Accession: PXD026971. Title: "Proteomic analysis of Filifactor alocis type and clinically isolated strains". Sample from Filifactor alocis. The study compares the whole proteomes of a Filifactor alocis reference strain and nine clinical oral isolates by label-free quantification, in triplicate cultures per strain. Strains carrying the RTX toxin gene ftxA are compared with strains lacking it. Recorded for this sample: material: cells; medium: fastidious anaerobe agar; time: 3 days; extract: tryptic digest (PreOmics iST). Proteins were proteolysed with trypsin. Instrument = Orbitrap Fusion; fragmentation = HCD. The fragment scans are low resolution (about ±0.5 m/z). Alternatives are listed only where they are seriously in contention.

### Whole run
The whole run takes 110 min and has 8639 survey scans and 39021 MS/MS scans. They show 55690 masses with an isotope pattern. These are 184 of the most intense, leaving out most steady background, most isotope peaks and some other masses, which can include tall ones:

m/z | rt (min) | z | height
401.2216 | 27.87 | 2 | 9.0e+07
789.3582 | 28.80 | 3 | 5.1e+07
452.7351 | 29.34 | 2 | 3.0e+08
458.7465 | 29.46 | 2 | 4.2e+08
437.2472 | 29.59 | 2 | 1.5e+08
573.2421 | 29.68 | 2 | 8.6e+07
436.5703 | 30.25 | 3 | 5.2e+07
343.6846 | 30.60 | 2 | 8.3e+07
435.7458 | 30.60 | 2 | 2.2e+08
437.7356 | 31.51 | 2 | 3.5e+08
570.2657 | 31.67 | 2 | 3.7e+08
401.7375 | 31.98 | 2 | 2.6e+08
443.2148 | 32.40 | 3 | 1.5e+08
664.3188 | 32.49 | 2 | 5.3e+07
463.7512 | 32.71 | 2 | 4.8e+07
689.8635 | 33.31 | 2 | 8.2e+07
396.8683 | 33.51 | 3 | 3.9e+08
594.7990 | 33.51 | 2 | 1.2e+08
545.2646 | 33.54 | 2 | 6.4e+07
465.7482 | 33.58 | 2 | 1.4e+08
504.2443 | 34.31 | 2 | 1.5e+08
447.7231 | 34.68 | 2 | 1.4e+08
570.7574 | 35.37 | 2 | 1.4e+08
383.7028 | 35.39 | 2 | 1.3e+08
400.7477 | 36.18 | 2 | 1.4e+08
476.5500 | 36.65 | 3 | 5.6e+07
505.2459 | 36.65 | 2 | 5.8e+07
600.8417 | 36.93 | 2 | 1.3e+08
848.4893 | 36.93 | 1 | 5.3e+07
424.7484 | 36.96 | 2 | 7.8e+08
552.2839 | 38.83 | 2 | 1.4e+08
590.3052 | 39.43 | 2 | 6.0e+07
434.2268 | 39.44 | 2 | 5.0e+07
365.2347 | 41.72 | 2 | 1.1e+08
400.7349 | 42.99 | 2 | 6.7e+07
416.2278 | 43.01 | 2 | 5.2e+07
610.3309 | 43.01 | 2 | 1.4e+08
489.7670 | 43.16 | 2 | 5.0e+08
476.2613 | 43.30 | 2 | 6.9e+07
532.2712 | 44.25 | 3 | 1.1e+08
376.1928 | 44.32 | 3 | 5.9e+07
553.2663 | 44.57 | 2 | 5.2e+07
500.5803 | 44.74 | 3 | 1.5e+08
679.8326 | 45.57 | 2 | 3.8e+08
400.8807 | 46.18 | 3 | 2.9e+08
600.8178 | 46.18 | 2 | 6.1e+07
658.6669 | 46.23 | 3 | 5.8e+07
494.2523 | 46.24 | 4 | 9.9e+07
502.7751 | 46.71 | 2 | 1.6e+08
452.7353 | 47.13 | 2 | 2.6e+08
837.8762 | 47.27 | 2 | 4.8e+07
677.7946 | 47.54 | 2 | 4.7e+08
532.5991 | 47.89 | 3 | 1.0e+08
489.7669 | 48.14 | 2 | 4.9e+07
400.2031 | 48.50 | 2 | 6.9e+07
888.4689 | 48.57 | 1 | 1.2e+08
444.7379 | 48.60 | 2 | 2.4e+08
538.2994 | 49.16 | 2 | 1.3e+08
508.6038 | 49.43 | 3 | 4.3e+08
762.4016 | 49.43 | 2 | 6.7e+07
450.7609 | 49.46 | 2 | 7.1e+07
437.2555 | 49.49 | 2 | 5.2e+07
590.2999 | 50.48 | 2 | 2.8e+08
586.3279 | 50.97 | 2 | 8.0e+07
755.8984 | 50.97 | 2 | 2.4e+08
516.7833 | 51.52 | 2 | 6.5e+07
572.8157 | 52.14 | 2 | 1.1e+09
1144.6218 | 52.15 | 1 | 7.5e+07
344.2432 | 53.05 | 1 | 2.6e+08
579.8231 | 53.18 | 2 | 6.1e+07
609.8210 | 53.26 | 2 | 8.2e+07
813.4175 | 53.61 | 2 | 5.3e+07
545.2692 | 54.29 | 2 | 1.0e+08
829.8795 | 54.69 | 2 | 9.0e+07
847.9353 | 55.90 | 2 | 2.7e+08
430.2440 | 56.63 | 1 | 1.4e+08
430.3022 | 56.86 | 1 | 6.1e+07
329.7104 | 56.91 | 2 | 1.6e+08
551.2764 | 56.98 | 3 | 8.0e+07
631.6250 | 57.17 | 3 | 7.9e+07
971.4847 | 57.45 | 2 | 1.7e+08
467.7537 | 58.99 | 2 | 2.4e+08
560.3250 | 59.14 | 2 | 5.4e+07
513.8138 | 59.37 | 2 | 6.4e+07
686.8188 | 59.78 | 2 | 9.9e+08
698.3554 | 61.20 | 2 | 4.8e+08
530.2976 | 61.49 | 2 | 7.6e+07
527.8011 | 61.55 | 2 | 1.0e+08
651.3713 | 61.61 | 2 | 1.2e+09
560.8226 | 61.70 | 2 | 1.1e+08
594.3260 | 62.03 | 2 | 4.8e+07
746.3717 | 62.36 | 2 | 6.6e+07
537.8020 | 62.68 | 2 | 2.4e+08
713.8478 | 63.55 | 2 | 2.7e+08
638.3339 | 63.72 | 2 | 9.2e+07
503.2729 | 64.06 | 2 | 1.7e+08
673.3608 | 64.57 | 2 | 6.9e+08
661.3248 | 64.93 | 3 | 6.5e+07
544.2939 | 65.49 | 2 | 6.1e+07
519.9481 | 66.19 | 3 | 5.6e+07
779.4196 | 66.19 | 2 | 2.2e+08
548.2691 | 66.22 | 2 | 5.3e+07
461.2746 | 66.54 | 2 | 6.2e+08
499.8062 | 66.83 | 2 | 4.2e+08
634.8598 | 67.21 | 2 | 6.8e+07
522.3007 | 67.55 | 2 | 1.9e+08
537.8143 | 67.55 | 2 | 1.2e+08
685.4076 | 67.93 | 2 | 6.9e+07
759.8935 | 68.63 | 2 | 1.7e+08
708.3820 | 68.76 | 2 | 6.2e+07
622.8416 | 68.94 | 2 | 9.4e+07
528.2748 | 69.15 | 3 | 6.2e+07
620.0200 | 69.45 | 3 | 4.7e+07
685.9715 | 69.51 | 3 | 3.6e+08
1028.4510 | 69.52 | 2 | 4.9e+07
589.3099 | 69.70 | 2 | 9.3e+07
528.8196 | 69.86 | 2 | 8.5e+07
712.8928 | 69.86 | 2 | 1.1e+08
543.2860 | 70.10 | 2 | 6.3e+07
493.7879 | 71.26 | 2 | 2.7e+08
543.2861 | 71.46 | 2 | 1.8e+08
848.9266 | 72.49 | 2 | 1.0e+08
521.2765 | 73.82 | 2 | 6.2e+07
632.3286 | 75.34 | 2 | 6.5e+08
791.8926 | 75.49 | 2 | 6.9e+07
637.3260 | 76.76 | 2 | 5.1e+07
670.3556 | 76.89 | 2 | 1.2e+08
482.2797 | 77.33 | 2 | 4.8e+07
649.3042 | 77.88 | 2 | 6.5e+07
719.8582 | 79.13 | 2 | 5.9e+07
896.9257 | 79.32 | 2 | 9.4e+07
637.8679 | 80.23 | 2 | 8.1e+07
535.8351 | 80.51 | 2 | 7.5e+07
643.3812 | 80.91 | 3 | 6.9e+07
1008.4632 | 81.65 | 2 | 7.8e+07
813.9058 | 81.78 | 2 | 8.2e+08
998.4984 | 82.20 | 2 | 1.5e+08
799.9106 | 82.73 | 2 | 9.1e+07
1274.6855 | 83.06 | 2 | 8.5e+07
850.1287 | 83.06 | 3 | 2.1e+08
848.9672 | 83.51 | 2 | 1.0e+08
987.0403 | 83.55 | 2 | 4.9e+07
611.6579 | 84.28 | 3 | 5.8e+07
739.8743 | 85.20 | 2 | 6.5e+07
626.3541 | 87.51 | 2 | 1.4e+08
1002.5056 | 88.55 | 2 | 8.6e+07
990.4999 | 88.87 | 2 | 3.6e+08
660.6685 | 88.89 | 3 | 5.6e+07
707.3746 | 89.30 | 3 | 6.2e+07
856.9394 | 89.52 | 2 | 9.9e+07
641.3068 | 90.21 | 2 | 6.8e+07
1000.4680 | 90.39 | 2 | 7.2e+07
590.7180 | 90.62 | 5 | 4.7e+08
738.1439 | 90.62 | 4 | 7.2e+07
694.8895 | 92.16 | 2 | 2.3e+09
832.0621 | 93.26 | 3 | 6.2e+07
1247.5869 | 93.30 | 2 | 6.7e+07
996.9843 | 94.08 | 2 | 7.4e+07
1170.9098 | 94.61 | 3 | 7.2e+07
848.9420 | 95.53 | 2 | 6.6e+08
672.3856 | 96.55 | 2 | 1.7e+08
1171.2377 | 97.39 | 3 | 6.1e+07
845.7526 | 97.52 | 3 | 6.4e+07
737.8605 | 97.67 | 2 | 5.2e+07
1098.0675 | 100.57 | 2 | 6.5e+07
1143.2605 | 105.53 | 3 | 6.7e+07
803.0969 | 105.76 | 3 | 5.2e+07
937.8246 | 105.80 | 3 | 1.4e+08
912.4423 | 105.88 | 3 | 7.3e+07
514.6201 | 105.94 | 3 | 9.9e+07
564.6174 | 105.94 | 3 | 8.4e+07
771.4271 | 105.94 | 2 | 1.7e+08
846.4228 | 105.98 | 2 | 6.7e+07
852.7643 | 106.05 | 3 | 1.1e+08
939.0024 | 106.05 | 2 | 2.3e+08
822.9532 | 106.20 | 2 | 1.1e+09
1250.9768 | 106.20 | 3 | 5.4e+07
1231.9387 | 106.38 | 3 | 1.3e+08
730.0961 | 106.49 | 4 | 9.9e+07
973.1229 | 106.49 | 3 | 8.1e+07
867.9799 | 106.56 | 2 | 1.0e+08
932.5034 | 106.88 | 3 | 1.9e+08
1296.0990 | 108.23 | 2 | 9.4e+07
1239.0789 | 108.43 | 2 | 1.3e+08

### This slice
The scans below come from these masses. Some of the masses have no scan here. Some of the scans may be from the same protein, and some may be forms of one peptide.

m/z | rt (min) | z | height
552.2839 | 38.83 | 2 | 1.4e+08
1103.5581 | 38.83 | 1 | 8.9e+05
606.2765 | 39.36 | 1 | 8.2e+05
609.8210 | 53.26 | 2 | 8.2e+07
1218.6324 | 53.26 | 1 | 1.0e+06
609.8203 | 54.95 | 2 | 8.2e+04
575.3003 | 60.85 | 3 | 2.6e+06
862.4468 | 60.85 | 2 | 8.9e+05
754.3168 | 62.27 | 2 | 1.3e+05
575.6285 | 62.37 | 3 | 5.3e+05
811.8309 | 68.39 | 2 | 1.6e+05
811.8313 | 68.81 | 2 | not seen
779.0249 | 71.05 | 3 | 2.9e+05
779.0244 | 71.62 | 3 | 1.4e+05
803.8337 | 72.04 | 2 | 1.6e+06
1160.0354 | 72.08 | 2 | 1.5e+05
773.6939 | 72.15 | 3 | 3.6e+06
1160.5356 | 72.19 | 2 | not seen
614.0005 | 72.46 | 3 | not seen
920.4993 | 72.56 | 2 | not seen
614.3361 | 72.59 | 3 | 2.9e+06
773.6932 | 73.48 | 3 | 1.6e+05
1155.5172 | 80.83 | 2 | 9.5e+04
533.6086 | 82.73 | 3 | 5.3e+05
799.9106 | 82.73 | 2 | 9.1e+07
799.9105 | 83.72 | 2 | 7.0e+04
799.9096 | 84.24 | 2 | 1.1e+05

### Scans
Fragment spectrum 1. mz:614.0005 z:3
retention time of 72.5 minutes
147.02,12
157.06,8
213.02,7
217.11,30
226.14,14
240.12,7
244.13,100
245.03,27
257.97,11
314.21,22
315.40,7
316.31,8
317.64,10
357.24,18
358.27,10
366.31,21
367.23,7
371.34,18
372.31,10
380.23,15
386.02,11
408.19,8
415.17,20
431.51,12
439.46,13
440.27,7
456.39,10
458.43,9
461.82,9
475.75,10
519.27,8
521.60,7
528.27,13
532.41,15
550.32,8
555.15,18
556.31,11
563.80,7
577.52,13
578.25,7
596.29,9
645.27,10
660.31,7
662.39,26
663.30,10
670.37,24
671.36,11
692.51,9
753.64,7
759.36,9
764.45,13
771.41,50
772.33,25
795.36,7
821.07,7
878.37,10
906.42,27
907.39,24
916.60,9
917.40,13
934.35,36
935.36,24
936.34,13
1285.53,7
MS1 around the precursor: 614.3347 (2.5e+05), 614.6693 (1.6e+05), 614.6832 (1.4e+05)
Interpreted peaks: 147.02: y1+ +K; 244.13: y2+ +P; 357.24: y3+ +I; 456.39: y4+ +V; 670.37: y6+ +DV; 771.41: y7+ +T; 934.35: y8+ +Y; 759.36: b6+; 380.23: b6++; 906.42: b7+ +F; 1285.53: b10+ +YTD; 226.14: y2-H2O+; 532.41: y9-H2O++; 645.27: b5-NH3+; 371.34: b3+ or b6-H2O++; 662.39: b5+ or y11-H2O++; 772.33: y7+ isotope; 935.36: y8+ isotope
Candidate sequences:
- LKEQYPFYTDVVIPK (99%)
From: TRAP transporter solute receptor, TAXI family (HMPREF0389_00704, D6GPT1)

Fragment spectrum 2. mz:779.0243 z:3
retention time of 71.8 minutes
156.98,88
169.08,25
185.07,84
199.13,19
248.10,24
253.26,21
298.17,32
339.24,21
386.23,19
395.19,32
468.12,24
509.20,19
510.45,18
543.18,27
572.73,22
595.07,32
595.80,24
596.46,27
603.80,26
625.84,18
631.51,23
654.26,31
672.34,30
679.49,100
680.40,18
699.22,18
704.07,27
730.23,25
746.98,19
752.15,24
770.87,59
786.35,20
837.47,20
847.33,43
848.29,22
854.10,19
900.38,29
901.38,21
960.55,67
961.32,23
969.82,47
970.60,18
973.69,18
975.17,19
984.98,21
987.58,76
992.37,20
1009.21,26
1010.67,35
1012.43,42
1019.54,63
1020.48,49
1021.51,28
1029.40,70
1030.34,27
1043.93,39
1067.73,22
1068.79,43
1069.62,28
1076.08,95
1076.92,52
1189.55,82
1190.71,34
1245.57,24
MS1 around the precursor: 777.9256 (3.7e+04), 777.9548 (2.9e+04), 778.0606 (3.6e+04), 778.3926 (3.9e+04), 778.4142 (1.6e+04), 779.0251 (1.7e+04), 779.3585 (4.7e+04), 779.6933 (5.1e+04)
Interpreted peaks: 248.10: y2+ +TK; 395.19: y3+ +F; 509.20: y4+ +N; 672.34: y5+ +Y; 386.23: y6++ +V; 900.38: y7+ +E; 1029.40: y8+ +E; 1245.57: y10+ +SE; 969.82: y15++; 1019.54: y16++ +V; 1076.08: y17++ +I; 185.07: b2+ +AL; 298.17: b3+ +I; 199.13: b4++ +V; 1012.43: y8-NH3+; 156.98: a2+; 654.26: b11++ or y5-H2O+; 901.38: y7+ isotope; 1030.34: y8+ isotope
Candidate sequences:
- ALIVC[+57.0215]RDDM[+15.9949]SEEEVYNFTK (99%)
From: TRAP transporter solute receptor, TAXI family (HMPREF0389_00704, D6GPT1)

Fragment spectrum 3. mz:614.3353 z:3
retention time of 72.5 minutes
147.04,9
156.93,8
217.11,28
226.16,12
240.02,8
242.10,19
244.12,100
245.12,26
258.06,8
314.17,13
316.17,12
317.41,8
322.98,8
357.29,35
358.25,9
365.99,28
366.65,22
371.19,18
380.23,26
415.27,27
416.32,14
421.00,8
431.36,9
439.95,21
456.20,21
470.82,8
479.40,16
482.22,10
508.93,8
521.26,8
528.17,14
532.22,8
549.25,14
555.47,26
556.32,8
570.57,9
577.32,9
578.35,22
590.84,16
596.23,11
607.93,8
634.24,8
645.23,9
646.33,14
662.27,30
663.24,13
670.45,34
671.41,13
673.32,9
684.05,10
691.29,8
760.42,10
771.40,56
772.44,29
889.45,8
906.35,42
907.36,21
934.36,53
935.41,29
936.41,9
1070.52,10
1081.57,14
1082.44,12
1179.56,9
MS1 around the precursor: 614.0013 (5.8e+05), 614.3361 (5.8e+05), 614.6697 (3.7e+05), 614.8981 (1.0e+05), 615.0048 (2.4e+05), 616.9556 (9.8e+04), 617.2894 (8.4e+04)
Interpreted peaks: 147.04: y1+ +K; 244.12: y2+ +P; 357.29: y3+ +I; 456.20: y4+ +V; 555.47: y5+ +V; 670.45: y6+ +D; 771.40: y7+ +T; 934.36: y8+ +Y; 1081.57: y9+ +F; 242.10: b2+ +LK; 371.19: b3+ +E; 662.27: b5+ +QY; 380.23: b6++ +P; 906.35: b7+ +F; 226.16: y2-H2O+; 532.22: y9-H2O++; 482.22: b4-NH3+; 645.23: b5-NH3+; 358.25: y3+ isotope; 556.32: y5+ isotope; 663.24: b5+ isotope; 772.44: y7+ isotope; 907.36: b7+ isotope; 935.41: y8+ isotope
Candidate sequences:
- LKEQYPFYTDVVIPK via the M+1 peak (98%)
From: TRAP transporter solute receptor, TAXI family (HMPREF0389_00704, D6GPT1)

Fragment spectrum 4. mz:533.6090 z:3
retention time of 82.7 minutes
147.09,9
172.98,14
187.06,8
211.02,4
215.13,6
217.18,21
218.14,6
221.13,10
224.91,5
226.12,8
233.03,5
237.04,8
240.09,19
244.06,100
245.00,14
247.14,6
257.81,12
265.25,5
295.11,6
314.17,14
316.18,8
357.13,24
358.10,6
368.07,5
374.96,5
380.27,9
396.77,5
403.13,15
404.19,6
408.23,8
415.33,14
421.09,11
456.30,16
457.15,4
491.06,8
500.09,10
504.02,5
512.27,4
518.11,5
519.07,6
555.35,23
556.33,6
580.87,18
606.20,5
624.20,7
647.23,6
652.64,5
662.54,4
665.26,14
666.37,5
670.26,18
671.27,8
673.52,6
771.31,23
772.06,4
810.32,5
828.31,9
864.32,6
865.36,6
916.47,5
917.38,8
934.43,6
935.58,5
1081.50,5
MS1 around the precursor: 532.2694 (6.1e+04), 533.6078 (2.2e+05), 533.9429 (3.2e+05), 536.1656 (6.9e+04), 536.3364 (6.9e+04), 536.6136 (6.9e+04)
Compared with scan 1, this peptide measures about 241.17 Da lighter. Shared peaks include scan 1's y1+, y2+, y3+, y6+, y7+ and y8+. Moved by the same mass: scan 1's b6+ to 518.11 (b4+ here), b7+ to 665.26 (b5+ here).
Interpreted peaks: 147.09: y1+ +K; 244.06: y2+ +P; 357.13: y3+ +I; 555.35: y5+ +VV; 670.26: y6+ +D; 771.31: y7+ +T; 934.43: y8+ +Y; 1081.50: y9+ +F; 421.09: b3+ +EQY; 518.11: b4+ +P; 665.26: b5+ +F; 828.31: b6+ +Y; 226.12: y2-H2O+; 916.47: y8-H2O+; 917.38: y8-NH3+; 580.87: y10-H2O++; 240.09: b2-H2O+; 403.13: b3-H2O+; 500.09: b4-H2O+; 647.23: b5-H2O+; 456.30: y4+ or b7-H2O++; 358.10: y3+ isotope; 556.33: y5+ isotope; 666.37: b5+ isotope
Candidate sequences:
- EQYPFYTDVVIPK (99%)
From: TRAP transporter solute receptor, TAXI family (HMPREF0389_00704, D6GPT1)

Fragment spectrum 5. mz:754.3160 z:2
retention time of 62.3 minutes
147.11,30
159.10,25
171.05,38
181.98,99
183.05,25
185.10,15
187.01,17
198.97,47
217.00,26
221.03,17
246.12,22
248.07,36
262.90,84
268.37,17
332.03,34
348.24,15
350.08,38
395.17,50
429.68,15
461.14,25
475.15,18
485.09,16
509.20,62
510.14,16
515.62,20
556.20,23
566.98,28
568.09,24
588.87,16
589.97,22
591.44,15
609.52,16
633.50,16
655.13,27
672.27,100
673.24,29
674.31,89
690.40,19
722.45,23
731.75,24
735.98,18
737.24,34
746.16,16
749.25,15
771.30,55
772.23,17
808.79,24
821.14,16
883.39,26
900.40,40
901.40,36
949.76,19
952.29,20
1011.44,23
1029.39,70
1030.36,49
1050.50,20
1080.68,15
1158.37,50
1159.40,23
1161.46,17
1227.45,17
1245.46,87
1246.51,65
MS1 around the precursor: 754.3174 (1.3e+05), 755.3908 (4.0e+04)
Against scan 2, the neutral mass is about 827.43 Da lighter. The peaks in common include that scan's y2+, y3+, y4+, y5+, y7+, y8+ and y10+.
Interpreted peaks: 147.11: y1+ +K; 248.07: y2+ +T; 395.17: y3+ +F; 509.20: y4+ +N; 672.27: y5+ +Y; 771.30: y6+ +V; 900.40: y7+ +E; 1029.39: y8+ +E; 1158.37: y9+ +E; 1245.46: y10+ +S; 262.90: b2+ +DM[+15.9949]; 350.08: b3+ +S; 737.24: b6+ +EEE; 883.39: y7-NH3+; 1011.44: y8-H2O+; 1227.45: y10-H2O+; 332.03: b3-H2O+; 461.14: b4-H2O+; 510.14: y4+ isotope; 673.24: y5+ isotope; 772.23: y6+ isotope; 1030.36: y8+ isotope; 1159.40: y9+ isotope; 1246.51: y10+ isotope
Candidate sequences:
- DM[+15.9949]SEEEVYNFTK (99%)
From: TRAP transporter solute receptor, TAXI family (HMPREF0389_00704, D6GPT1)

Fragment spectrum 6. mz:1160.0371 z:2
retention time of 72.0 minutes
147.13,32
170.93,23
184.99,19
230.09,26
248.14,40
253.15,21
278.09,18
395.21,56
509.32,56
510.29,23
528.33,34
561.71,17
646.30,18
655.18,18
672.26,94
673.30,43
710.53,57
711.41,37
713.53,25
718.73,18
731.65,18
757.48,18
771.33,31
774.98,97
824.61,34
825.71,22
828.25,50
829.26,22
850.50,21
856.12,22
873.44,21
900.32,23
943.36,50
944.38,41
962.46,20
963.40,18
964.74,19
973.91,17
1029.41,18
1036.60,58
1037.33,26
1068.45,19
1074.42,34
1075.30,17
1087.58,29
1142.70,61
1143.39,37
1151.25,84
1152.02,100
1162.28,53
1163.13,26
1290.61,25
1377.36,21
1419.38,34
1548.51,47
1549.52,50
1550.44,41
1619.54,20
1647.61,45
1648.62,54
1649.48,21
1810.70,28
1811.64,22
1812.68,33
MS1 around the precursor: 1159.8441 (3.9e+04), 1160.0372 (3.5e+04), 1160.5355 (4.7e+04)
Compared with scan 2, the neutral mass is about 15.99 Da lighter. Recurring here: scan 2's b2+, y2+, y3+, y4+, y5+, y7+ and y8+. Shifted by that mass, divided by the ion's charge: scan 2's y17++ to 1068.45.
Interpreted peaks: 147.13: y1+ +K; 248.14: y2+ +T; 395.21: y3+ +F; 509.32: y4+ +N; 672.26: y5+ +Y; 771.33: y6+ +V; 900.32: y7+ +E; 1029.41: y8+ +E; 1068.45: y17++; 184.99: b2+ +AL; 713.53: b6+; 828.25: b7+ +D; 943.36: b8+ +D; 1074.42: b9+ +M; 1290.61: b11+ +SE; 1419.38: b12+ +E; 710.53: b12++; 1548.51: b13+ +E; 774.98: b13++; 1647.61: b14+ +V; 824.61: b14++; 1810.70: b15+ +Y; 1036.60: b17++ +NF; 230.09: y2-H2O+; 655.18: y5-NH3+; 1143.39: b10-H2O+; 1151.25: precursor-H2O++; 510.29: y4+ isotope; 673.30: y5+ isotope; 829.26: b7+ isotope; 1075.30: b9+ isotope; 1549.52: b13+ isotope; 1648.62: b14+ isotope; 1811.64: b15+ isotope
Candidate sequences:
- ALIVC[+57.0215]RDDMSEEEVYNFTK (99%)
From: TRAP transporter solute receptor, TAXI family (HMPREF0389_00704, D6GPT1)

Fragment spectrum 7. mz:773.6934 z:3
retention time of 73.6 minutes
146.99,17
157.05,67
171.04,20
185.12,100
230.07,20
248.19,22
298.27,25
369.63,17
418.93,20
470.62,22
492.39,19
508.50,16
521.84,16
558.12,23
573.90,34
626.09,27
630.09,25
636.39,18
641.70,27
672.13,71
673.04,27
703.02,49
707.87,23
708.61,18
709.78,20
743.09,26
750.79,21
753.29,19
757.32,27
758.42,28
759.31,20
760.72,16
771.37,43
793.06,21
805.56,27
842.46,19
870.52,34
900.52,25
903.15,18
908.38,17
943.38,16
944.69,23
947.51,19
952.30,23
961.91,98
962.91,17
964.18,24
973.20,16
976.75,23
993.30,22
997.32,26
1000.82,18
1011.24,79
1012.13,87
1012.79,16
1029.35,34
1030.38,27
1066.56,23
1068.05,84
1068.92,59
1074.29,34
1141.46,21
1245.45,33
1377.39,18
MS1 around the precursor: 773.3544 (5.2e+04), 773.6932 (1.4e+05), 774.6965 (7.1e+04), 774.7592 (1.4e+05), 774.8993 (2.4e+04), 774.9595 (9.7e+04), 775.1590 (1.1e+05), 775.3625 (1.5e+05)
Same neutral mass as scan 6, at another charge, but 2 min later. Recurring here: that scan's b9+, y1+, y2+, y5+, y6+, y7+, y8+ and y17++.
Interpreted peaks: 146.99: y1+ +K; 248.19: y2+ +T; 672.13: y5+ +YNF; 771.37: y6+ +V; 900.52: y7+ +E; 1029.35: y8+ +E; 1245.45: y10+ +SE; 961.91: y15++; 641.70: y15+++; 1011.24: y16++ +V; 1068.05: y17++ +I; 185.12: b2+ +AL; 298.27: b3+ +I; 943.38: b8+; 1074.29: b9+ +M; 230.07: y2-H2O+; 753.29: y6-H2O+; 157.05: a2+; 673.04: y5+ isotope; 1030.38: y8+ isotope
Candidate sequences:
- ALIVC[+57.0215]RDDMSEEEVYNFTK (99%)
From: TRAP transporter solute receptor, TAXI family (HMPREF0389_00704, D6GPT1)

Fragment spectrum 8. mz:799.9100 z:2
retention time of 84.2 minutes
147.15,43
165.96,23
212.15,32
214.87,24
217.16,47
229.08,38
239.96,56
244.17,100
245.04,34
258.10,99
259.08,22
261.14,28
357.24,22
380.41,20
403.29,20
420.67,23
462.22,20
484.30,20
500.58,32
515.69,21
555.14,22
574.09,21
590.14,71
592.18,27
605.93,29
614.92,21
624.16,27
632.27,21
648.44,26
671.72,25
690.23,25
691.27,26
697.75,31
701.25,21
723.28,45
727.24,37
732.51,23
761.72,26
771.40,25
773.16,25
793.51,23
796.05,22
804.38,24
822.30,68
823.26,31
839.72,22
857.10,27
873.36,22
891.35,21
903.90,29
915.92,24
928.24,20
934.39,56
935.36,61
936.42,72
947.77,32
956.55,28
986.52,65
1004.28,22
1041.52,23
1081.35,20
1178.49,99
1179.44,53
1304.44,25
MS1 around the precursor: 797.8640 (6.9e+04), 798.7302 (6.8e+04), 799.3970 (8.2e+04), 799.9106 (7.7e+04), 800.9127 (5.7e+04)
Same neutral mass as scan 4, at another charge, but 2 min later. Recurring here: that scan's y1+, y2+, y3+, y7+ and y8+.
Interpreted peaks: 147.15: y1+ +K; 244.17: y2+ +P; 357.24: y3+ +I; 771.40: y7+; 934.39: y8+ +Y; 1178.49: y10+ +PF; 590.14: y10++; 258.10: b2+ +EQ; 403.29: b3-H2O+; 1179.44: y10+ isotope
Candidate sequences:
- EQYPFYTDVVIPK (99%)
From: TRAP transporter solute receptor, TAXI family (HMPREF0389_00704, D6GPT1)

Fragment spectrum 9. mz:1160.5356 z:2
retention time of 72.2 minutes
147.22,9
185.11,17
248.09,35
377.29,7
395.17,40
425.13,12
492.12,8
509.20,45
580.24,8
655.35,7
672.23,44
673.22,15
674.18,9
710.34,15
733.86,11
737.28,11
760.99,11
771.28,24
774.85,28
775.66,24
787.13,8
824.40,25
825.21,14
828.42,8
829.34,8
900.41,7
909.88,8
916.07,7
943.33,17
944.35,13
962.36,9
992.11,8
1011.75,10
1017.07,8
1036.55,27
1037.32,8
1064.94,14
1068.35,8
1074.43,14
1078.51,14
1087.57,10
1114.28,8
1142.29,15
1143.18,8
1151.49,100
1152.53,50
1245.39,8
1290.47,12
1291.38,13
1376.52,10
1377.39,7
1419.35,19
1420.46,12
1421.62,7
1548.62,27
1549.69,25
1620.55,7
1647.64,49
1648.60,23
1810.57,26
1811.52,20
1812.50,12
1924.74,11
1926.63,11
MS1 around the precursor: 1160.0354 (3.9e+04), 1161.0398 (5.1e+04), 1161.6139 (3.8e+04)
Interpreted peaks: 147.22: y1+ +K; 248.09: y2+ +T; 395.17: y3+ +F; 509.20: y4+ +N; 672.23: y5+ +Y; 771.28: y6+ +V; 900.41: y7+ +E; 580.24: y9++ +EE; 1245.39: y10+ +S; 1376.52: y11+ +M; 962.36: y15++; 1068.35: y17++ +IV; 185.11: b2+ +AL; 828.42: b7+; 943.33: b8+ +D; 1074.43: b9+ +M; 1290.47: b11+ +SE; 710.34: b12++ +E; 1548.62: b13+ +E; 774.85: b13++; 1647.64: b14+ +V; 824.40: b14++; 1810.57: b15+ +Y; 1924.74: b16+ +N; 1036.55: b17++ +F; 377.29: y3-H2O+; 492.12: y4-NH3+; 655.35: y5-NH3+; 737.28: y12-H2O++; 673.22: y5+ isotope; 944.35: b8+ isotope; 1377.39: y11+ isotope; 1549.69: b13+ isotope; 1648.60: b14+ isotope; 1811.52: b15+ isotope
Candidate sequences:
- ALIVC[+57.0215]RDDMSEEEVYNFTK via the M+1 peak (99%)
From: TRAP transporter solute receptor, TAXI family (HMPREF0389_00704, D6GPT1)

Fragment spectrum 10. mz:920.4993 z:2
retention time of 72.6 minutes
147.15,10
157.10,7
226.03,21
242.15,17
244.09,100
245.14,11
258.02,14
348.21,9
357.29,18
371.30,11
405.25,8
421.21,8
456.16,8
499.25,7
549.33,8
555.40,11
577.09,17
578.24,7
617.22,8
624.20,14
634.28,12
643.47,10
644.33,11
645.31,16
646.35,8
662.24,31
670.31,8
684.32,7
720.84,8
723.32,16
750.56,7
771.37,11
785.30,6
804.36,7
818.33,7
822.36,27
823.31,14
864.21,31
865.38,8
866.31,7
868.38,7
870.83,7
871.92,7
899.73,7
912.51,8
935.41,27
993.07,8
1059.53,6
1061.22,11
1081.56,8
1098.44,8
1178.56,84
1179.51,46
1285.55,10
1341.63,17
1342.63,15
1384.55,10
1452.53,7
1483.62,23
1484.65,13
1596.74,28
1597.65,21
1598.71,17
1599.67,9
The same neutral mass as scan 1, in a different charge state and at about the same time. Shared peaks include that scan's b10+, y1+, y2+, y3+, y4+, y6+ and y7+.
Interpreted peaks: 147.15: y1+ +K; 244.09: y2+ +P; 357.29: y3+ +I; 456.16: y4+ +V; 555.40: y5+ +V; 670.31: y6+ +D; 771.37: y7+ +T; 1081.56: y9+ +FY; 1178.56: y10+ +P; 1341.63: y11+ +Y; 1598.71: y13+ +EQ; 864.21: y14++ +K; 242.15: b2+ +LK; 371.30: b3+ +E; 499.25: b4+ +Q; 662.24: b5+ +Y; 1285.55: b10+; 643.47: b10++; 1384.55: b11+ +V; 1483.62: b12+ +V; 1596.74: b13+ +I; 226.03: y2-H2O+; 644.33: b5-H2O+; 645.31: b5-NH3+; 634.28: a5+; 646.35: b5-NH3+ isotope; 1179.51: y10+ isotope; 1342.63: y11+ isotope; 1484.65: b12+ isotope; 1597.65: b13+ isotope; 1599.67: y13+ isotope
Candidate sequences:
- LKEQYPFYTDVVIPK (99%)
From: TRAP transporter solute receptor, TAXI family (HMPREF0389_00704, D6GPT1)

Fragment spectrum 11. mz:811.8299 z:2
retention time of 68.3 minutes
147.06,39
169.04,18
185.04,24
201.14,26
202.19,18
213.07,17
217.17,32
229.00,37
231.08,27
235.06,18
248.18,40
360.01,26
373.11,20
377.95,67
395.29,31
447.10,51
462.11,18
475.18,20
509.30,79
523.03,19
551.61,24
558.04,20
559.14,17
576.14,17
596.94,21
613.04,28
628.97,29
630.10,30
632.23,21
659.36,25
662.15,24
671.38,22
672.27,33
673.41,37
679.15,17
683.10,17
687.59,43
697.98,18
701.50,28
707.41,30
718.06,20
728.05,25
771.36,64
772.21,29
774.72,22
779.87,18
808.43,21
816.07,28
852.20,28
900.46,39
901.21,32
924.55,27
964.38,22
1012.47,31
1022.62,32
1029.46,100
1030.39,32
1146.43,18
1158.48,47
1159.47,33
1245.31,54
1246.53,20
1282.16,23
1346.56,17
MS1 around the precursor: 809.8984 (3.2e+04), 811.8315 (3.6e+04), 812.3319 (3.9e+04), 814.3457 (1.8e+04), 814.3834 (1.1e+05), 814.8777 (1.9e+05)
Relative to scan 5, this peptide measures about 115.03 Da heavier. Shared peaks include scan 5's y3+, y4+, y5+, y6+, y7+, y8+, y9+ and y10+. Shifted by that mass: scan 5's b2+ to 377.95 (b3+ here), b6+ to 852.20 (b7+ here).
Interpreted peaks: 147.06: y1+ +K; 248.18: y2+ +T; 395.29: y3+ +F; 509.30: y4+ +N; 672.27: y5+ +Y; 771.36: y6+ +V; 900.46: y7+ +E; 1029.46: y8+ +E; 1158.48: y9+ +E; 1245.31: y10+ +S; 231.08: b2+ +DD; 377.95: b3+ +M[+15.9949]; 852.20: b7+; 213.07: b2-H2O+; 360.01: b3-H2O+; 447.10: b4-H2O+; 576.14: b5-H2O+; 772.21: y6+ isotope; 1030.39: y8+ isotope; 1159.47: y9+ isotope
Candidate sequences:
- DDM[+15.9949]SEEEVYNFTK (99%)
From: TRAP transporter solute receptor, TAXI family (HMPREF0389_00704, D6GPT1)

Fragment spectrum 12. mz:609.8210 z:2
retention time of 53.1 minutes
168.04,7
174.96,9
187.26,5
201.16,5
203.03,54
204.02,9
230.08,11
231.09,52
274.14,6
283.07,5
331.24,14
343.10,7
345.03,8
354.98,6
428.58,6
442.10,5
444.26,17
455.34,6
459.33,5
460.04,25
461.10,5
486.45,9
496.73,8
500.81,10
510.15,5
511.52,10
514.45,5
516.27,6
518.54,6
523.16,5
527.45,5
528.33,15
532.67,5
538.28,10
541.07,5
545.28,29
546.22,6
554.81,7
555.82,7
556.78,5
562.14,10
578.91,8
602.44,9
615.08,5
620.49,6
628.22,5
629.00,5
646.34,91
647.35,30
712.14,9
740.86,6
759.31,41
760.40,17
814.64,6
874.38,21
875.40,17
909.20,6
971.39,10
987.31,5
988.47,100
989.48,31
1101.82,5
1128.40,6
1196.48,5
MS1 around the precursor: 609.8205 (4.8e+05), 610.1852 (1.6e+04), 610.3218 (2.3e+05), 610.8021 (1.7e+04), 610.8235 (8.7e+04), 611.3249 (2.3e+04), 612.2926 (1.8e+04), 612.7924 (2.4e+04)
Interpreted peaks: 174.96: y1+ +R; 274.14: y2+ +V; 331.24: y3+ +G; 444.26: y4+ +L; 545.28: y5+ +T; 646.34: y6+ +T; 759.31: y7+ +I; 874.38: y8+ +D; 988.47: y9+ +N; 231.09: b2+ +TE; 345.03: b3+ +N; 460.04: b4+ +D; 528.33: y5-NH3+; 628.22: y6-H2O+; 971.39: y9-NH3+; 442.10: b4-H2O+; 203.03: a2+; 461.10: b4+ isotope; 546.22: y5+ isotope; 647.35: y6+ isotope; 760.40: y7+ isotope; 989.48: y9+ isotope
Candidate sequences:
- TENDITTLGVR (99%)
From: TRAP transporter solute receptor, TAXI family (HMPREF0389_00704, D6GPT1)

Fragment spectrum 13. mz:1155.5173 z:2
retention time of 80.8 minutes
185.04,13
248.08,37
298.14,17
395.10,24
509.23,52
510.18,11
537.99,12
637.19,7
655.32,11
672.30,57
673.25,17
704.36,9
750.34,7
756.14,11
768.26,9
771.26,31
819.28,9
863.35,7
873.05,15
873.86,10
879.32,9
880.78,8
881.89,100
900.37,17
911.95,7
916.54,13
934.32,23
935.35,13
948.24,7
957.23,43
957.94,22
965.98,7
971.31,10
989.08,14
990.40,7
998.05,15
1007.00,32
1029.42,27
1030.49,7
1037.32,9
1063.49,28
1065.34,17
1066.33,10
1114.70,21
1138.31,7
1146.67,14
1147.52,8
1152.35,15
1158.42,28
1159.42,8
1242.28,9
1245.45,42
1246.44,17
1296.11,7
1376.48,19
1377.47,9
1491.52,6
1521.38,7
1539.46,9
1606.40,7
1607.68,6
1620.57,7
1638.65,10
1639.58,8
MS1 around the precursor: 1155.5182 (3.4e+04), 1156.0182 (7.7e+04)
Compared with scan 7, this peptide measures about 9.04 Da lighter. Shared peaks include scan 7's b2+, b3+, y2+, y5+, y6+, y7+, y8+ and y10+. Shifted by that mass, divided by the ion's charge: scan 7's b8+ to 934.32, b9+ to 1065.34, y15++ to 957.23, y16++ to 1007.00, y17++ to 1063.49.
Interpreted peaks: 248.08: y2+ +TK; 395.10: y3+ +F; 509.23: y4+ +N; 672.30: y5+ +Y; 771.26: y6+ +V; 900.37: y7+ +E; 1029.42: y8+ +E; 1158.42: y9+ +E; 1245.45: y10+ +S; 1376.48: y11+ +M; 1491.52: y12+ +D; 881.89: y14++ +RD; 957.23: y15++ +C[+47.9847]; 1007.00: y16++ +V; 1063.49: y17++ +I; 185.04: b2+ +AL; 298.14: b3+ +I; 704.36: b6+ +VC[+47.9847]R; 819.28: b7+ +D; 934.32: b8+ +D; 1065.34: b9+ +M; 1152.35: b10+ +S; 1539.46: b13+ +EEE; 1638.65: b14+ +V; 948.24: y15-H2O++; 998.05: y16-H2O++; 1521.38: b13-H2O+; 1620.57: b14-H2O+; 1146.67: precursor-H2O++; 510.18: y4+ isotope; 673.25: y5+ isotope; 935.35: b8+ isotope; 1030.49: y8+ isotope; 1066.33: b9+ isotope; 1159.42: y9+ isotope; 1246.44: y10+ isotope; 1377.47: y11+ isotope; 1639.58: b14+ isotope
Candidate sequences:
- ALIVC[+47.9847]RDDMSEEEVYNFTK (85%)
From: TRAP transporter solute receptor, TAXI family (HMPREF0389_00704, D6GPT1)

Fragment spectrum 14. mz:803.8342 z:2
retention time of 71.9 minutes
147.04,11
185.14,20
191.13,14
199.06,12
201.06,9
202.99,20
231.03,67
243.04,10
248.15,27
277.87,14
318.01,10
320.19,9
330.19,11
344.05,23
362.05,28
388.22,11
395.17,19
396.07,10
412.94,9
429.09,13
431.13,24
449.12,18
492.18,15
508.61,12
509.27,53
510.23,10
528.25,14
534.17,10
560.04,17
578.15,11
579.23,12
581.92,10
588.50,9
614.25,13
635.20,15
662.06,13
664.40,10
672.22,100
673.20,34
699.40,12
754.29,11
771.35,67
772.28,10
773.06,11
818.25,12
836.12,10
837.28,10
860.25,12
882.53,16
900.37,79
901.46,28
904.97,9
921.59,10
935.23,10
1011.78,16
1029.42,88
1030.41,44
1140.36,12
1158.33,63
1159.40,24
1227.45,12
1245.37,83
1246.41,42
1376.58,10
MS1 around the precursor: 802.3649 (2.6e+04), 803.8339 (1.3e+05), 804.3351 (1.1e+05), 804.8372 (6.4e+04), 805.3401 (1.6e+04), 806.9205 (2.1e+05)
Against scan 11, the neutral mass is about 15.99 Da lighter. Shared peaks include that scan's y3+, y4+, y5+, y6+, y7+, y8+, y9+ and y10+. Moved by the same mass: that scan's b3+ to 362.05, b7+ to 836.12.
Interpreted peaks: 147.04: y1+ +K; 248.15: y2+ +T; 395.17: y3+ +F; 509.27: y4+ +N; 672.22: y5+ +Y; 771.35: y6+ +V; 900.37: y7+ +E; 1029.42: y8+ +E; 1158.33: y9+ +E; 1245.37: y10+ +S; 1376.58: y11+ +M; 231.03: b2+ +DD; 362.05: b3+ +M; 449.12: b4+ +S; 578.15: b5+ +E; 836.12: b7+ +EE; 935.23: b8+ +V; 492.18: y4-NH3+; 754.29: y6-NH3+; 344.05: b3-H2O+; 431.13: b4-H2O+; 560.04: b5-H2O+; 818.25: b7-H2O+; 202.99: a2+; 510.23: y4+ isotope; 673.20: y5+ isotope; 772.28: y6+ isotope; 901.46: y7+ isotope; 1030.41: y8+ isotope; 1159.40: y9+ isotope; 1246.41: y10+ isotope
Candidate sequences:
- DDMSEEEVYNFTK (99%)
From: TRAP transporter solute receptor, TAXI family (HMPREF0389_00704, D6GPT1)

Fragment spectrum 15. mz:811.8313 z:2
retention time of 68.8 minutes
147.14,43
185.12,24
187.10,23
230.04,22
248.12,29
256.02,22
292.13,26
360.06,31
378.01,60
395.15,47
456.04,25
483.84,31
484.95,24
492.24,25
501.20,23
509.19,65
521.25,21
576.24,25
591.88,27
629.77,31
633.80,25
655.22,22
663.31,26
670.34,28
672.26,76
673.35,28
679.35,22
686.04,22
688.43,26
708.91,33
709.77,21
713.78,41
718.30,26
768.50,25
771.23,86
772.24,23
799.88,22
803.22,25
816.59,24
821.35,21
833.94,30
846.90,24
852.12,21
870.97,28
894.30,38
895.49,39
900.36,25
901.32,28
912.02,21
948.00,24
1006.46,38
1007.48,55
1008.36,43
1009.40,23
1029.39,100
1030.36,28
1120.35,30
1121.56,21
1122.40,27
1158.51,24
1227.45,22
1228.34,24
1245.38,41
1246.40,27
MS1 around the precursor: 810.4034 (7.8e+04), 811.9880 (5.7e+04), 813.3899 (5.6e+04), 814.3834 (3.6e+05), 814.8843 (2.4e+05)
The same precursor as scan 11. Recurring here: scan 11's y3+, y4+, y5+, y6+, y7+, y8+, y9+ and y10+.
Interpreted peaks: 147.14: y1+ +K; 248.12: y2+ +T; 395.15: y3+ +F; 509.19: y4+ +N; 672.26: y5+ +Y; 771.23: y6+ +V; 900.36: y7+ +E; 1029.39: y8+ +E; 1158.51: y9+ +E; 1245.38: y10+ +S; 378.01: b3+ +DDM[+15.9949]; 852.12: b7+; 1228.34: b10+ +VYN; 230.04: y2-H2O+; 492.24: y4-NH3+; 655.22: y5-NH3+; 1227.45: y10-H2O+; 360.06: b3-H2O+; 673.35: y5+ isotope; 772.24: y6+ isotope; 1030.36: y8+ isotope; 1246.40: y10+ isotope
Candidate sequences:
- DDM[+15.9949]SEEEVYNFTK (99%)
From: TRAP transporter solute receptor, TAXI family (HMPREF0389_00704, D6GPT1)

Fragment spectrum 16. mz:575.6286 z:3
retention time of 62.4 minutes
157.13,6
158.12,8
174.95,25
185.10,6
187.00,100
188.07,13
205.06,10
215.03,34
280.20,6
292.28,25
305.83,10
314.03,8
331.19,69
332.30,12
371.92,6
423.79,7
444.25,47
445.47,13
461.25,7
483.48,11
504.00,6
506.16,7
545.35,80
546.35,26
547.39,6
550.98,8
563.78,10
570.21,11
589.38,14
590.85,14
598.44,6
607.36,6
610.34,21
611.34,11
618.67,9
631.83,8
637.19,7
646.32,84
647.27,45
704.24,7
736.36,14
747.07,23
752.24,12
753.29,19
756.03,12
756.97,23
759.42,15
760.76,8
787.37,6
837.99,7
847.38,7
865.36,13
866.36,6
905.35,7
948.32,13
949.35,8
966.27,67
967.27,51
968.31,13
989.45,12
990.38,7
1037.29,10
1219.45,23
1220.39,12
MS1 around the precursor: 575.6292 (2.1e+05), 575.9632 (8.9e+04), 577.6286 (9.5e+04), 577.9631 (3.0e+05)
Relative to scan 12, this peptide measures about 506.24 Da heavier. Shared peaks include scan 12's y1+, y3+, y4+, y5+, y6+ and y7+. Moved by the same mass: scan 12's b4+ to 966.27 (b8+ here).
Interpreted peaks: 174.95: y1+ +R; 331.19: y3+ +GV; 444.25: y4+ +L; 545.35: y5+ +T; 646.32: y6+ +T; 759.42: y7+ +I; 989.45: y9+ +N[+0.9840]D; 1219.45: y11+ +TE; 610.34: y11++; 756.03: y13++ +YK; 215.03: b2+ +DV; 506.16: b4+ +YK; 607.36: b5+ +T; 736.36: b6+ +E; 966.27: b8+ +N[+0.9840]D; 483.48: b8++; 590.85: b10++ +IT; 158.12: y1-NH3+; 314.03: y3-NH3+; 747.07: y13-H2O++; 948.32: b8-H2O+; 187.00: a2+; 546.35: y5+ isotope; 647.27: y6+ isotope; 949.35: b8-H2O+ isotope; 967.27: b8+ isotope; 990.38: y9+ isotope; 1220.39: y11+ isotope
Candidate sequences:
- DVYKTEN[+0.9840]DITTLGVR (98%)
From: TRAP transporter solute receptor, TAXI family (HMPREF0389_00704, D6GPT1)

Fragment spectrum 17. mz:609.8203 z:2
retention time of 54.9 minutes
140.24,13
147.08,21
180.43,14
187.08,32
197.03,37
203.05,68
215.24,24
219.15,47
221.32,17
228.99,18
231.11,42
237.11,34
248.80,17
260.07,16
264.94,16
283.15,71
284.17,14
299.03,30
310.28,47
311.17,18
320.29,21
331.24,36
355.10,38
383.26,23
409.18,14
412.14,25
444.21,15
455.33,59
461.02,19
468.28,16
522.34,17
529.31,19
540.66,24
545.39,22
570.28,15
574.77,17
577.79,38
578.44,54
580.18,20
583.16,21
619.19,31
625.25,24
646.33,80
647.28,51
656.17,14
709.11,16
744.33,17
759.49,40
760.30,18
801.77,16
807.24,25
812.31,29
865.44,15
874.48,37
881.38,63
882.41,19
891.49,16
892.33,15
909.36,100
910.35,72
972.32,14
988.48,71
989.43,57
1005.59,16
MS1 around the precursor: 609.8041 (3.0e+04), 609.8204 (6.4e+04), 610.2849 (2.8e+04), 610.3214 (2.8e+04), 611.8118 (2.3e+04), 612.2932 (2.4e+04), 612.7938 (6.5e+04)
The same precursor as scan 12, but 2 min later. Recurring here: that scan's b2+, y3+, y4+, y5+, y6+, y7+, y8+ and y9+.
Interpreted peaks: 331.24: y3+ +GVR; 444.21: y4+ +L; 545.39: y5+ +T; 646.33: y6+ +T; 759.49: y7+ +I; 874.48: y8+ +D; 988.48: y9+ +N; 231.11: b2+ +TE; 203.05: a2+; 760.30: y7+ isotope; 989.43: y9+ isotope
Candidate sequences:
- TENDITTLGVR (99%)
From: TRAP transporter solute receptor, TAXI family (HMPREF0389_00704, D6GPT1)

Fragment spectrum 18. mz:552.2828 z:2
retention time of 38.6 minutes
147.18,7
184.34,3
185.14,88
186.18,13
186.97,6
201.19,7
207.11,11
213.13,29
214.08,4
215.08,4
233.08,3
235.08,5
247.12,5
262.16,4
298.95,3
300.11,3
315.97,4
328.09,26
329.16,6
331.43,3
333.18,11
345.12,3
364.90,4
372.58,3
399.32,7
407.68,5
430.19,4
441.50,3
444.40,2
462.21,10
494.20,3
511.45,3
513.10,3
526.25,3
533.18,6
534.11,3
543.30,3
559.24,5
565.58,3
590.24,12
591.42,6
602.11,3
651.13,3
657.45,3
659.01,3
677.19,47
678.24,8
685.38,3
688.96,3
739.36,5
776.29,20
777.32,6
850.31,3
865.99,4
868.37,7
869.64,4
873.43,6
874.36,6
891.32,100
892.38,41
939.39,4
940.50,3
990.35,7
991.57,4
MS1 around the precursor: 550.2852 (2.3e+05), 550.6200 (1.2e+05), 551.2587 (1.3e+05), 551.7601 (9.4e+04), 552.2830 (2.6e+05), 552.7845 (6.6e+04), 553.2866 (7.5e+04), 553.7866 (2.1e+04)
Interpreted peaks: 147.18: y1+ +K; 262.16: y2+ +D; 333.18: y3+ +A; 462.21: y4+ +E; 533.18: y5+ +A; 590.24: y6+ +G; 677.19: y7+ +S; 776.29: y8+ +V; 891.32: y9+ +D; 990.35: y10+ +V; 213.13: b2+ +LV; 328.09: b3+ +D; 874.36: y9-NH3+; 939.39: b10-H2O+; 185.14: a2+; 678.24: y7+ isotope; 777.32: y8+ isotope; 892.38: y9+ isotope; 940.50: b10-H2O+ isotope
Candidate sequences:
- LVDVSGAEADK (99%)
From: TRAP transporter solute receptor, TAXI family (HMPREF0389_00704, D6GPT1)

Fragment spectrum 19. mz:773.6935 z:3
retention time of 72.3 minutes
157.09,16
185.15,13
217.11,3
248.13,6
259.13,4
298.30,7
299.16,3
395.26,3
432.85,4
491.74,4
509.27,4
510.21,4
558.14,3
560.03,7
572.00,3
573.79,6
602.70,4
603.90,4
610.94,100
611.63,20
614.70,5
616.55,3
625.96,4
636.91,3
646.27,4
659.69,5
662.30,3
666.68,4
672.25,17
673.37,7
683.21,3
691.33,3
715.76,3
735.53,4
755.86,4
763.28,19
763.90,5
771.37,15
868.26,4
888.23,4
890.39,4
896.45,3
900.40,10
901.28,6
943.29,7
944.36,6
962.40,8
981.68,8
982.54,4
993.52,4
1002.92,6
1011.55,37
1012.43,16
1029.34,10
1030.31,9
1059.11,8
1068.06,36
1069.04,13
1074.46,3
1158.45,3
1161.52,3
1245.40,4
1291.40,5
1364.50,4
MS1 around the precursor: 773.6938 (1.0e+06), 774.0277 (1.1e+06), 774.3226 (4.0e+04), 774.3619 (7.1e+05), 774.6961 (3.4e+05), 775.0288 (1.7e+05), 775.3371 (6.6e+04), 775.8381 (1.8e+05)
Same precursor as scan 7. Recurring here: scan 7's y5+, y6+, y7+, y8+, y10+, y15++, y16++ and y17++.
Interpreted peaks: 248.13: y2+ +TK; 395.26: y3+ +F; 509.27: y4+ +N; 672.25: y5+ +Y; 771.37: y6+ +V; 900.40: y7+ +E; 1029.34: y8+ +E; 1158.45: y9+ +E; 1245.40: y10+ +S; 962.40: y15++; 1011.55: y16++ +V; 1068.06: y17++ +I; 185.15: b2+ +AL; 298.30: b3+ +I; 943.29: b8+; 1074.46: b9+ +M; 1161.52: b10+ +S; 157.09: a2+; 673.37: y5+ isotope; 901.28: y7+ isotope
Candidate sequences:
- ALIVC[+57.0215]RDDMSEEEVYNFTK (99%)
From: TRAP transporter solute receptor, TAXI family (HMPREF0389_00704, D6GPT1)

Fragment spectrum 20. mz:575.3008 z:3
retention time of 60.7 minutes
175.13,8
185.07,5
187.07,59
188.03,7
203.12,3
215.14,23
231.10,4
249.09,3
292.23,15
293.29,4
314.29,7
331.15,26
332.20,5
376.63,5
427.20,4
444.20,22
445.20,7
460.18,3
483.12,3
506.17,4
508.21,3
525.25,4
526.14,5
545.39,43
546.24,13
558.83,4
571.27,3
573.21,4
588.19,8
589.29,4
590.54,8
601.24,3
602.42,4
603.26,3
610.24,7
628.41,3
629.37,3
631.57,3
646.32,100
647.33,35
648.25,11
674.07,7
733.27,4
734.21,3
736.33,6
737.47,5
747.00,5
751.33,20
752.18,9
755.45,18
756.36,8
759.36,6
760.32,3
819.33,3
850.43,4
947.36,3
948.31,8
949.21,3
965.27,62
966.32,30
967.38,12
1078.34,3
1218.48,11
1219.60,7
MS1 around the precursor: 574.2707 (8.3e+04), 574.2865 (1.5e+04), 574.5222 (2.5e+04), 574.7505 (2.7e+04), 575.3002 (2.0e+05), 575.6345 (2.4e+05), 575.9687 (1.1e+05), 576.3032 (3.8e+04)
Relative to scan 16, the neutral mass is about 0.98 Da lighter. Shared peaks include that scan's b8++, b10++, y1+, y3+, y4+, y5+, y6+ and y7+.
Interpreted peaks: 175.13: y1+ +R; 331.15: y3+ +GV; 444.20: y4+ +L; 545.39: y5+ +T; 646.32: y6+ +T; 759.36: y7+ +I; 1218.48: y11+; 674.07: y12++ +K; 755.45: y13++ +Y; 215.14: b2+ +DV; 506.17: b4+ +YK; 736.33: b6+ +TE; 850.43: b7+ +N; 965.27: b8+ +D; 483.12: b8++; 1078.34: b9+ +I; 590.54: b10++ +T; 427.20: y4-NH3+; 628.41: y6-H2O+; 947.36: b8-H2O+; 187.07: a2+; 445.20: y4+ isotope; 546.24: y5+ isotope; 647.33: y6+ isotope; 760.32: y7+ isotope; 966.32: b8+ isotope; 1219.60: y11+ isotope
Candidate sequences:
- DVYKTENDITTLGVR (99%)
From: TRAP transporter solute receptor, TAXI family (HMPREF0389_00704, D6GPT1)

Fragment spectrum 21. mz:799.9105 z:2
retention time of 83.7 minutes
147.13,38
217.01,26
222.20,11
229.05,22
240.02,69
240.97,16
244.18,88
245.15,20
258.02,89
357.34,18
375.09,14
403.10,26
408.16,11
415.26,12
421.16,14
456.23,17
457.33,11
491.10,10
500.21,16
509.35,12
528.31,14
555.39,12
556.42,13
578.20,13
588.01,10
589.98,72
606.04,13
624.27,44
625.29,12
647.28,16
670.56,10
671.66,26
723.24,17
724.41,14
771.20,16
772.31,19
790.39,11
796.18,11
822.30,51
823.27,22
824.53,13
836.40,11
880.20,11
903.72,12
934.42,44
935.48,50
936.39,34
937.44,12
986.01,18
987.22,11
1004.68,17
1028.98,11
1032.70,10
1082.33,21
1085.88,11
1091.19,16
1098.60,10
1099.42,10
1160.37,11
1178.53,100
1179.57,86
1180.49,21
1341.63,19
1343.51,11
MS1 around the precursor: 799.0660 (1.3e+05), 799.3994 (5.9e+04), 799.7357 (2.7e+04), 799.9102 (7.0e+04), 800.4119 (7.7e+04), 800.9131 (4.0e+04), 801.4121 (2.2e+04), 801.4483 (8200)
The same precursor as scan 8 and at about the same time. Shared peaks include that scan's b2+, y1+, y2+, y8+, y10+ and y10++.
Interpreted peaks: 147.13: y1+ +K; 244.18: y2+ +P; 456.23: y4+ +VI; 555.39: y5+ +V; 934.42: y8+ +YTD; 1178.53: y10+ +PF; 589.98: y10++; 1341.63: y11+ +Y; 258.02: b2+ +EQ; 421.16: b3+ +Y; 240.02: b2-H2O+; 403.10: b3-H2O+; 500.21: b4-H2O+; 647.28: b5-H2O+; 1179.57: y10+ isotope
Candidate sequences:
- EQYPFYTDVVIPK (99%)
From: TRAP transporter solute receptor, TAXI family (HMPREF0389_00704, D6GPT1)

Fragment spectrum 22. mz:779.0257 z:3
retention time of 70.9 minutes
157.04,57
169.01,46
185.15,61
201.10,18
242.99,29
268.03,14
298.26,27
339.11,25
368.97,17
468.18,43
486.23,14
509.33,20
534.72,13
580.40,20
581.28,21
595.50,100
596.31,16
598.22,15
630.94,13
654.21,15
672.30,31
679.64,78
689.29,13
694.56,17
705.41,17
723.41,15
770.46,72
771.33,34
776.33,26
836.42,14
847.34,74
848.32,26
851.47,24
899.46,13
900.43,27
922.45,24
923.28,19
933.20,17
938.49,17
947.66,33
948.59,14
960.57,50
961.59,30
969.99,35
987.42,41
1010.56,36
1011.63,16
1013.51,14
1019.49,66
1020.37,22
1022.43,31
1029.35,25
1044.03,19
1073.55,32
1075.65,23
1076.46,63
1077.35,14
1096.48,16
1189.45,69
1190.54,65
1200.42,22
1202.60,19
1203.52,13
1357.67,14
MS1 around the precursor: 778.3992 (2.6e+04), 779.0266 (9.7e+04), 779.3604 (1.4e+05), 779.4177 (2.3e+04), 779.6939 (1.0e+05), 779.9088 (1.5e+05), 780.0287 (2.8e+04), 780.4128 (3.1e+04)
The same precursor as scan 2. Shared peaks include scan 2's b3+, y4+, y5+, y7+, y8+, y15++, y16++ and y17++.
Interpreted peaks: 509.33: y4+; 672.30: y5+ +Y; 900.43: y7+ +EV; 1029.35: y8+ +E; 969.99: y15++; 1019.49: y16++ +V; 1076.46: y17++ +I; 185.15: b2+ +AL; 298.26: b3+ +I; 157.04: a2+; 654.21: b11++ or y5-H2O+
Candidate sequences:
- ALIVC[+57.0215]RDDM[+15.9949]SEEEVYNFTK (99%)
From: TRAP transporter solute receptor, TAXI family (HMPREF0389_00704, D6GPT1)

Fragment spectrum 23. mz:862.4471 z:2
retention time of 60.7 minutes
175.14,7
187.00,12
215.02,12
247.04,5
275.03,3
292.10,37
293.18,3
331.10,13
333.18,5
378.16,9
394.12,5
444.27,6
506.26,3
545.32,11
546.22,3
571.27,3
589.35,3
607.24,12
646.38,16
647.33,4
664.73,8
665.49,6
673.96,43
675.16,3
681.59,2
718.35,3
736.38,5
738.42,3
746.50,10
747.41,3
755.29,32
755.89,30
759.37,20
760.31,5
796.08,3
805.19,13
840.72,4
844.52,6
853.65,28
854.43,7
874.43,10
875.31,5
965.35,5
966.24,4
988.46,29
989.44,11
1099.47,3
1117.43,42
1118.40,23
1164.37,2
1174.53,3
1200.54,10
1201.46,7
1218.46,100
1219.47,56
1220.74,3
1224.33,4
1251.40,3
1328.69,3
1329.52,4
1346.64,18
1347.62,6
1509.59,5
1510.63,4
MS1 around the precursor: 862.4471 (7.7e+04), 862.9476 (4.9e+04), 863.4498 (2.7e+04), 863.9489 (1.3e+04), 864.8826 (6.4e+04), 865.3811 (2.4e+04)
Same neutral mass as scan 20, at another charge and at about the same time. The peaks in common include scan 20's y3+, y4+, y5+, y6+, y7+, y11+, y12++ and y13++.
Interpreted peaks: 175.14: y1+ +R; 331.10: y3+ +GV; 444.27: y4+ +L; 545.32: y5+ +T; 646.38: y6+ +T; 759.37: y7+ +I; 874.43: y8+ +D; 988.46: y9+ +N; 1117.43: y10+ +E; 1218.46: y11+ +T; 1346.64: y12+ +K; 673.96: y12++; 1509.59: y13+ +Y; 755.29: y13++; 805.19: y14++ +V; 215.02: b2+ +DV; 378.16: b3+ +Y; 506.26: b4+ +K; 607.24: b5+ +T; 736.38: b6+ +E; 965.35: b8+ +ND; 1099.47: y10-H2O+; 1200.54: y11-H2O+; 1328.69: y12-H2O+; 746.50: y13-H2O++; 589.35: b5-H2O+; 718.35: b6-H2O+; 187.00: a2+; 853.65: precursor-H2O++; 546.22: y5+ isotope; 647.33: y6+ isotope; 760.31: y7+ isotope; 875.31: y8+ isotope; 966.24: b8+ isotope; 989.44: y9+ isotope; 1118.40: y10+ isotope; 1219.47: y11+ isotope; 1347.62: y12+ isotope; 1510.63: y13+ isotope
Candidate sequences:
- DVYKTENDITTLGVR (99%)
From: TRAP transporter solute receptor, TAXI family (HMPREF0389_00704, D6GPT1)

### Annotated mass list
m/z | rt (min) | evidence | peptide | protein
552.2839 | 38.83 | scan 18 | LVDVSGAEADK | TRAP transporter solute receptor, TAXI family (D6GPT1)
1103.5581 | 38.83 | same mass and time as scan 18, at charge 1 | LVDVSGAEADK | TRAP transporter solute receptor, TAXI family (D6GPT1)
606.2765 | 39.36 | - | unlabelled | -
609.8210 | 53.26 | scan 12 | TENDITTLGVR | TRAP transporter solute receptor, TAXI family (D6GPT1)
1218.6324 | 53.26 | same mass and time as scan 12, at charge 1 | TENDITTLGVR | TRAP transporter solute receptor, TAXI family (D6GPT1)
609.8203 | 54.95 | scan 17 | TENDITTLGVR | TRAP transporter solute receptor, TAXI family (D6GPT1)
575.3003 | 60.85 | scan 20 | DVYKTENDITTLGVR | TRAP transporter solute receptor, TAXI family (D6GPT1)
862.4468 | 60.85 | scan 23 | DVYKTENDITTLGVR | TRAP transporter solute receptor, TAXI family (D6GPT1)
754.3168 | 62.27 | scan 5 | DM[+15.9949]SEEEVYNFTK | TRAP transporter solute receptor, TAXI family (D6GPT1)
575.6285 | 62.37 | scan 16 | DVYKTEN[+0.9840]DITTLGVR | TRAP transporter solute receptor, TAXI family (D6GPT1)
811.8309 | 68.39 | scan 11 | DDM[+15.9949]SEEEVYNFTK | TRAP transporter solute receptor, TAXI family (D6GPT1)
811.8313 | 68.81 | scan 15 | DDM[+15.9949]SEEEVYNFTK | TRAP transporter solute receptor, TAXI family (D6GPT1)
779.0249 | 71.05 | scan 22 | ALIVC[+57.0215]RDDM[+15.9949]SEEEVYNFTK | TRAP transporter solute receptor, TAXI family (D6GPT1)
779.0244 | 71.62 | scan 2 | ALIVC[+57.0215]RDDM[+15.9949]SEEEVYNFTK | TRAP transporter solute receptor, TAXI family (D6GPT1)
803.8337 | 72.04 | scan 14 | DDMSEEEVYNFTK | TRAP transporter solute receptor, TAXI family (D6GPT1)
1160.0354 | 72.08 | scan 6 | ALIVC[+57.0215]RDDMSEEEVYNFTK | TRAP transporter solute receptor, TAXI family (D6GPT1)
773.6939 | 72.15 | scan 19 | ALIVC[+57.0215]RDDMSEEEVYNFTK | TRAP transporter solute receptor, TAXI family (D6GPT1)
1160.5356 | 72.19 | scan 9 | ALIVC[+57.0215]RDDMSEEEVYNFTK via the M+1 peak | TRAP transporter solute receptor, TAXI family (D6GPT1)
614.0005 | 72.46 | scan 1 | LKEQYPFYTDVVIPK | TRAP transporter solute receptor, TAXI family (D6GPT1)
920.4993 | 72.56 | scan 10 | LKEQYPFYTDVVIPK | TRAP transporter solute receptor, TAXI family (D6GPT1)
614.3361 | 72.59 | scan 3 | LKEQYPFYTDVVIPK via the M+1 peak | TRAP transporter solute receptor, TAXI family (D6GPT1)
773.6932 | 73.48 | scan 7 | ALIVC[+57.0215]RDDMSEEEVYNFTK | TRAP transporter solute receptor, TAXI family (D6GPT1)
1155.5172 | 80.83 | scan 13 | ALIVC[+47.9847]RDDMSEEEVYNFTK | TRAP transporter solute receptor, TAXI family (D6GPT1)
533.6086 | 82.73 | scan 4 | EQYPFYTDVVIPK | TRAP transporter solute receptor, TAXI family (D6GPT1)
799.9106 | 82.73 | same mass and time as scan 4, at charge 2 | EQYPFYTDVVIPK | TRAP transporter solute receptor, TAXI family (D6GPT1)
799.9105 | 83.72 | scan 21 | EQYPFYTDVVIPK | TRAP transporter solute receptor, TAXI family (D6GPT1)
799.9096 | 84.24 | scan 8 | EQYPFYTDVVIPK | TRAP transporter solute receptor, TAXI family (D6GPT1)

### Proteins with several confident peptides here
- Scans 1, 2, 3, 4, 5, 6, 7, 8, 9, 10, 11, 12, 13, 14, 15, 16, 17, 18, 19, 20, 21, 22 and 23: 8 peptides of TRAP transporter solute receptor, TAXI family (HMPREF0389_00704, D6GPT1). These scans cover residues 232-291 of its 337 residues.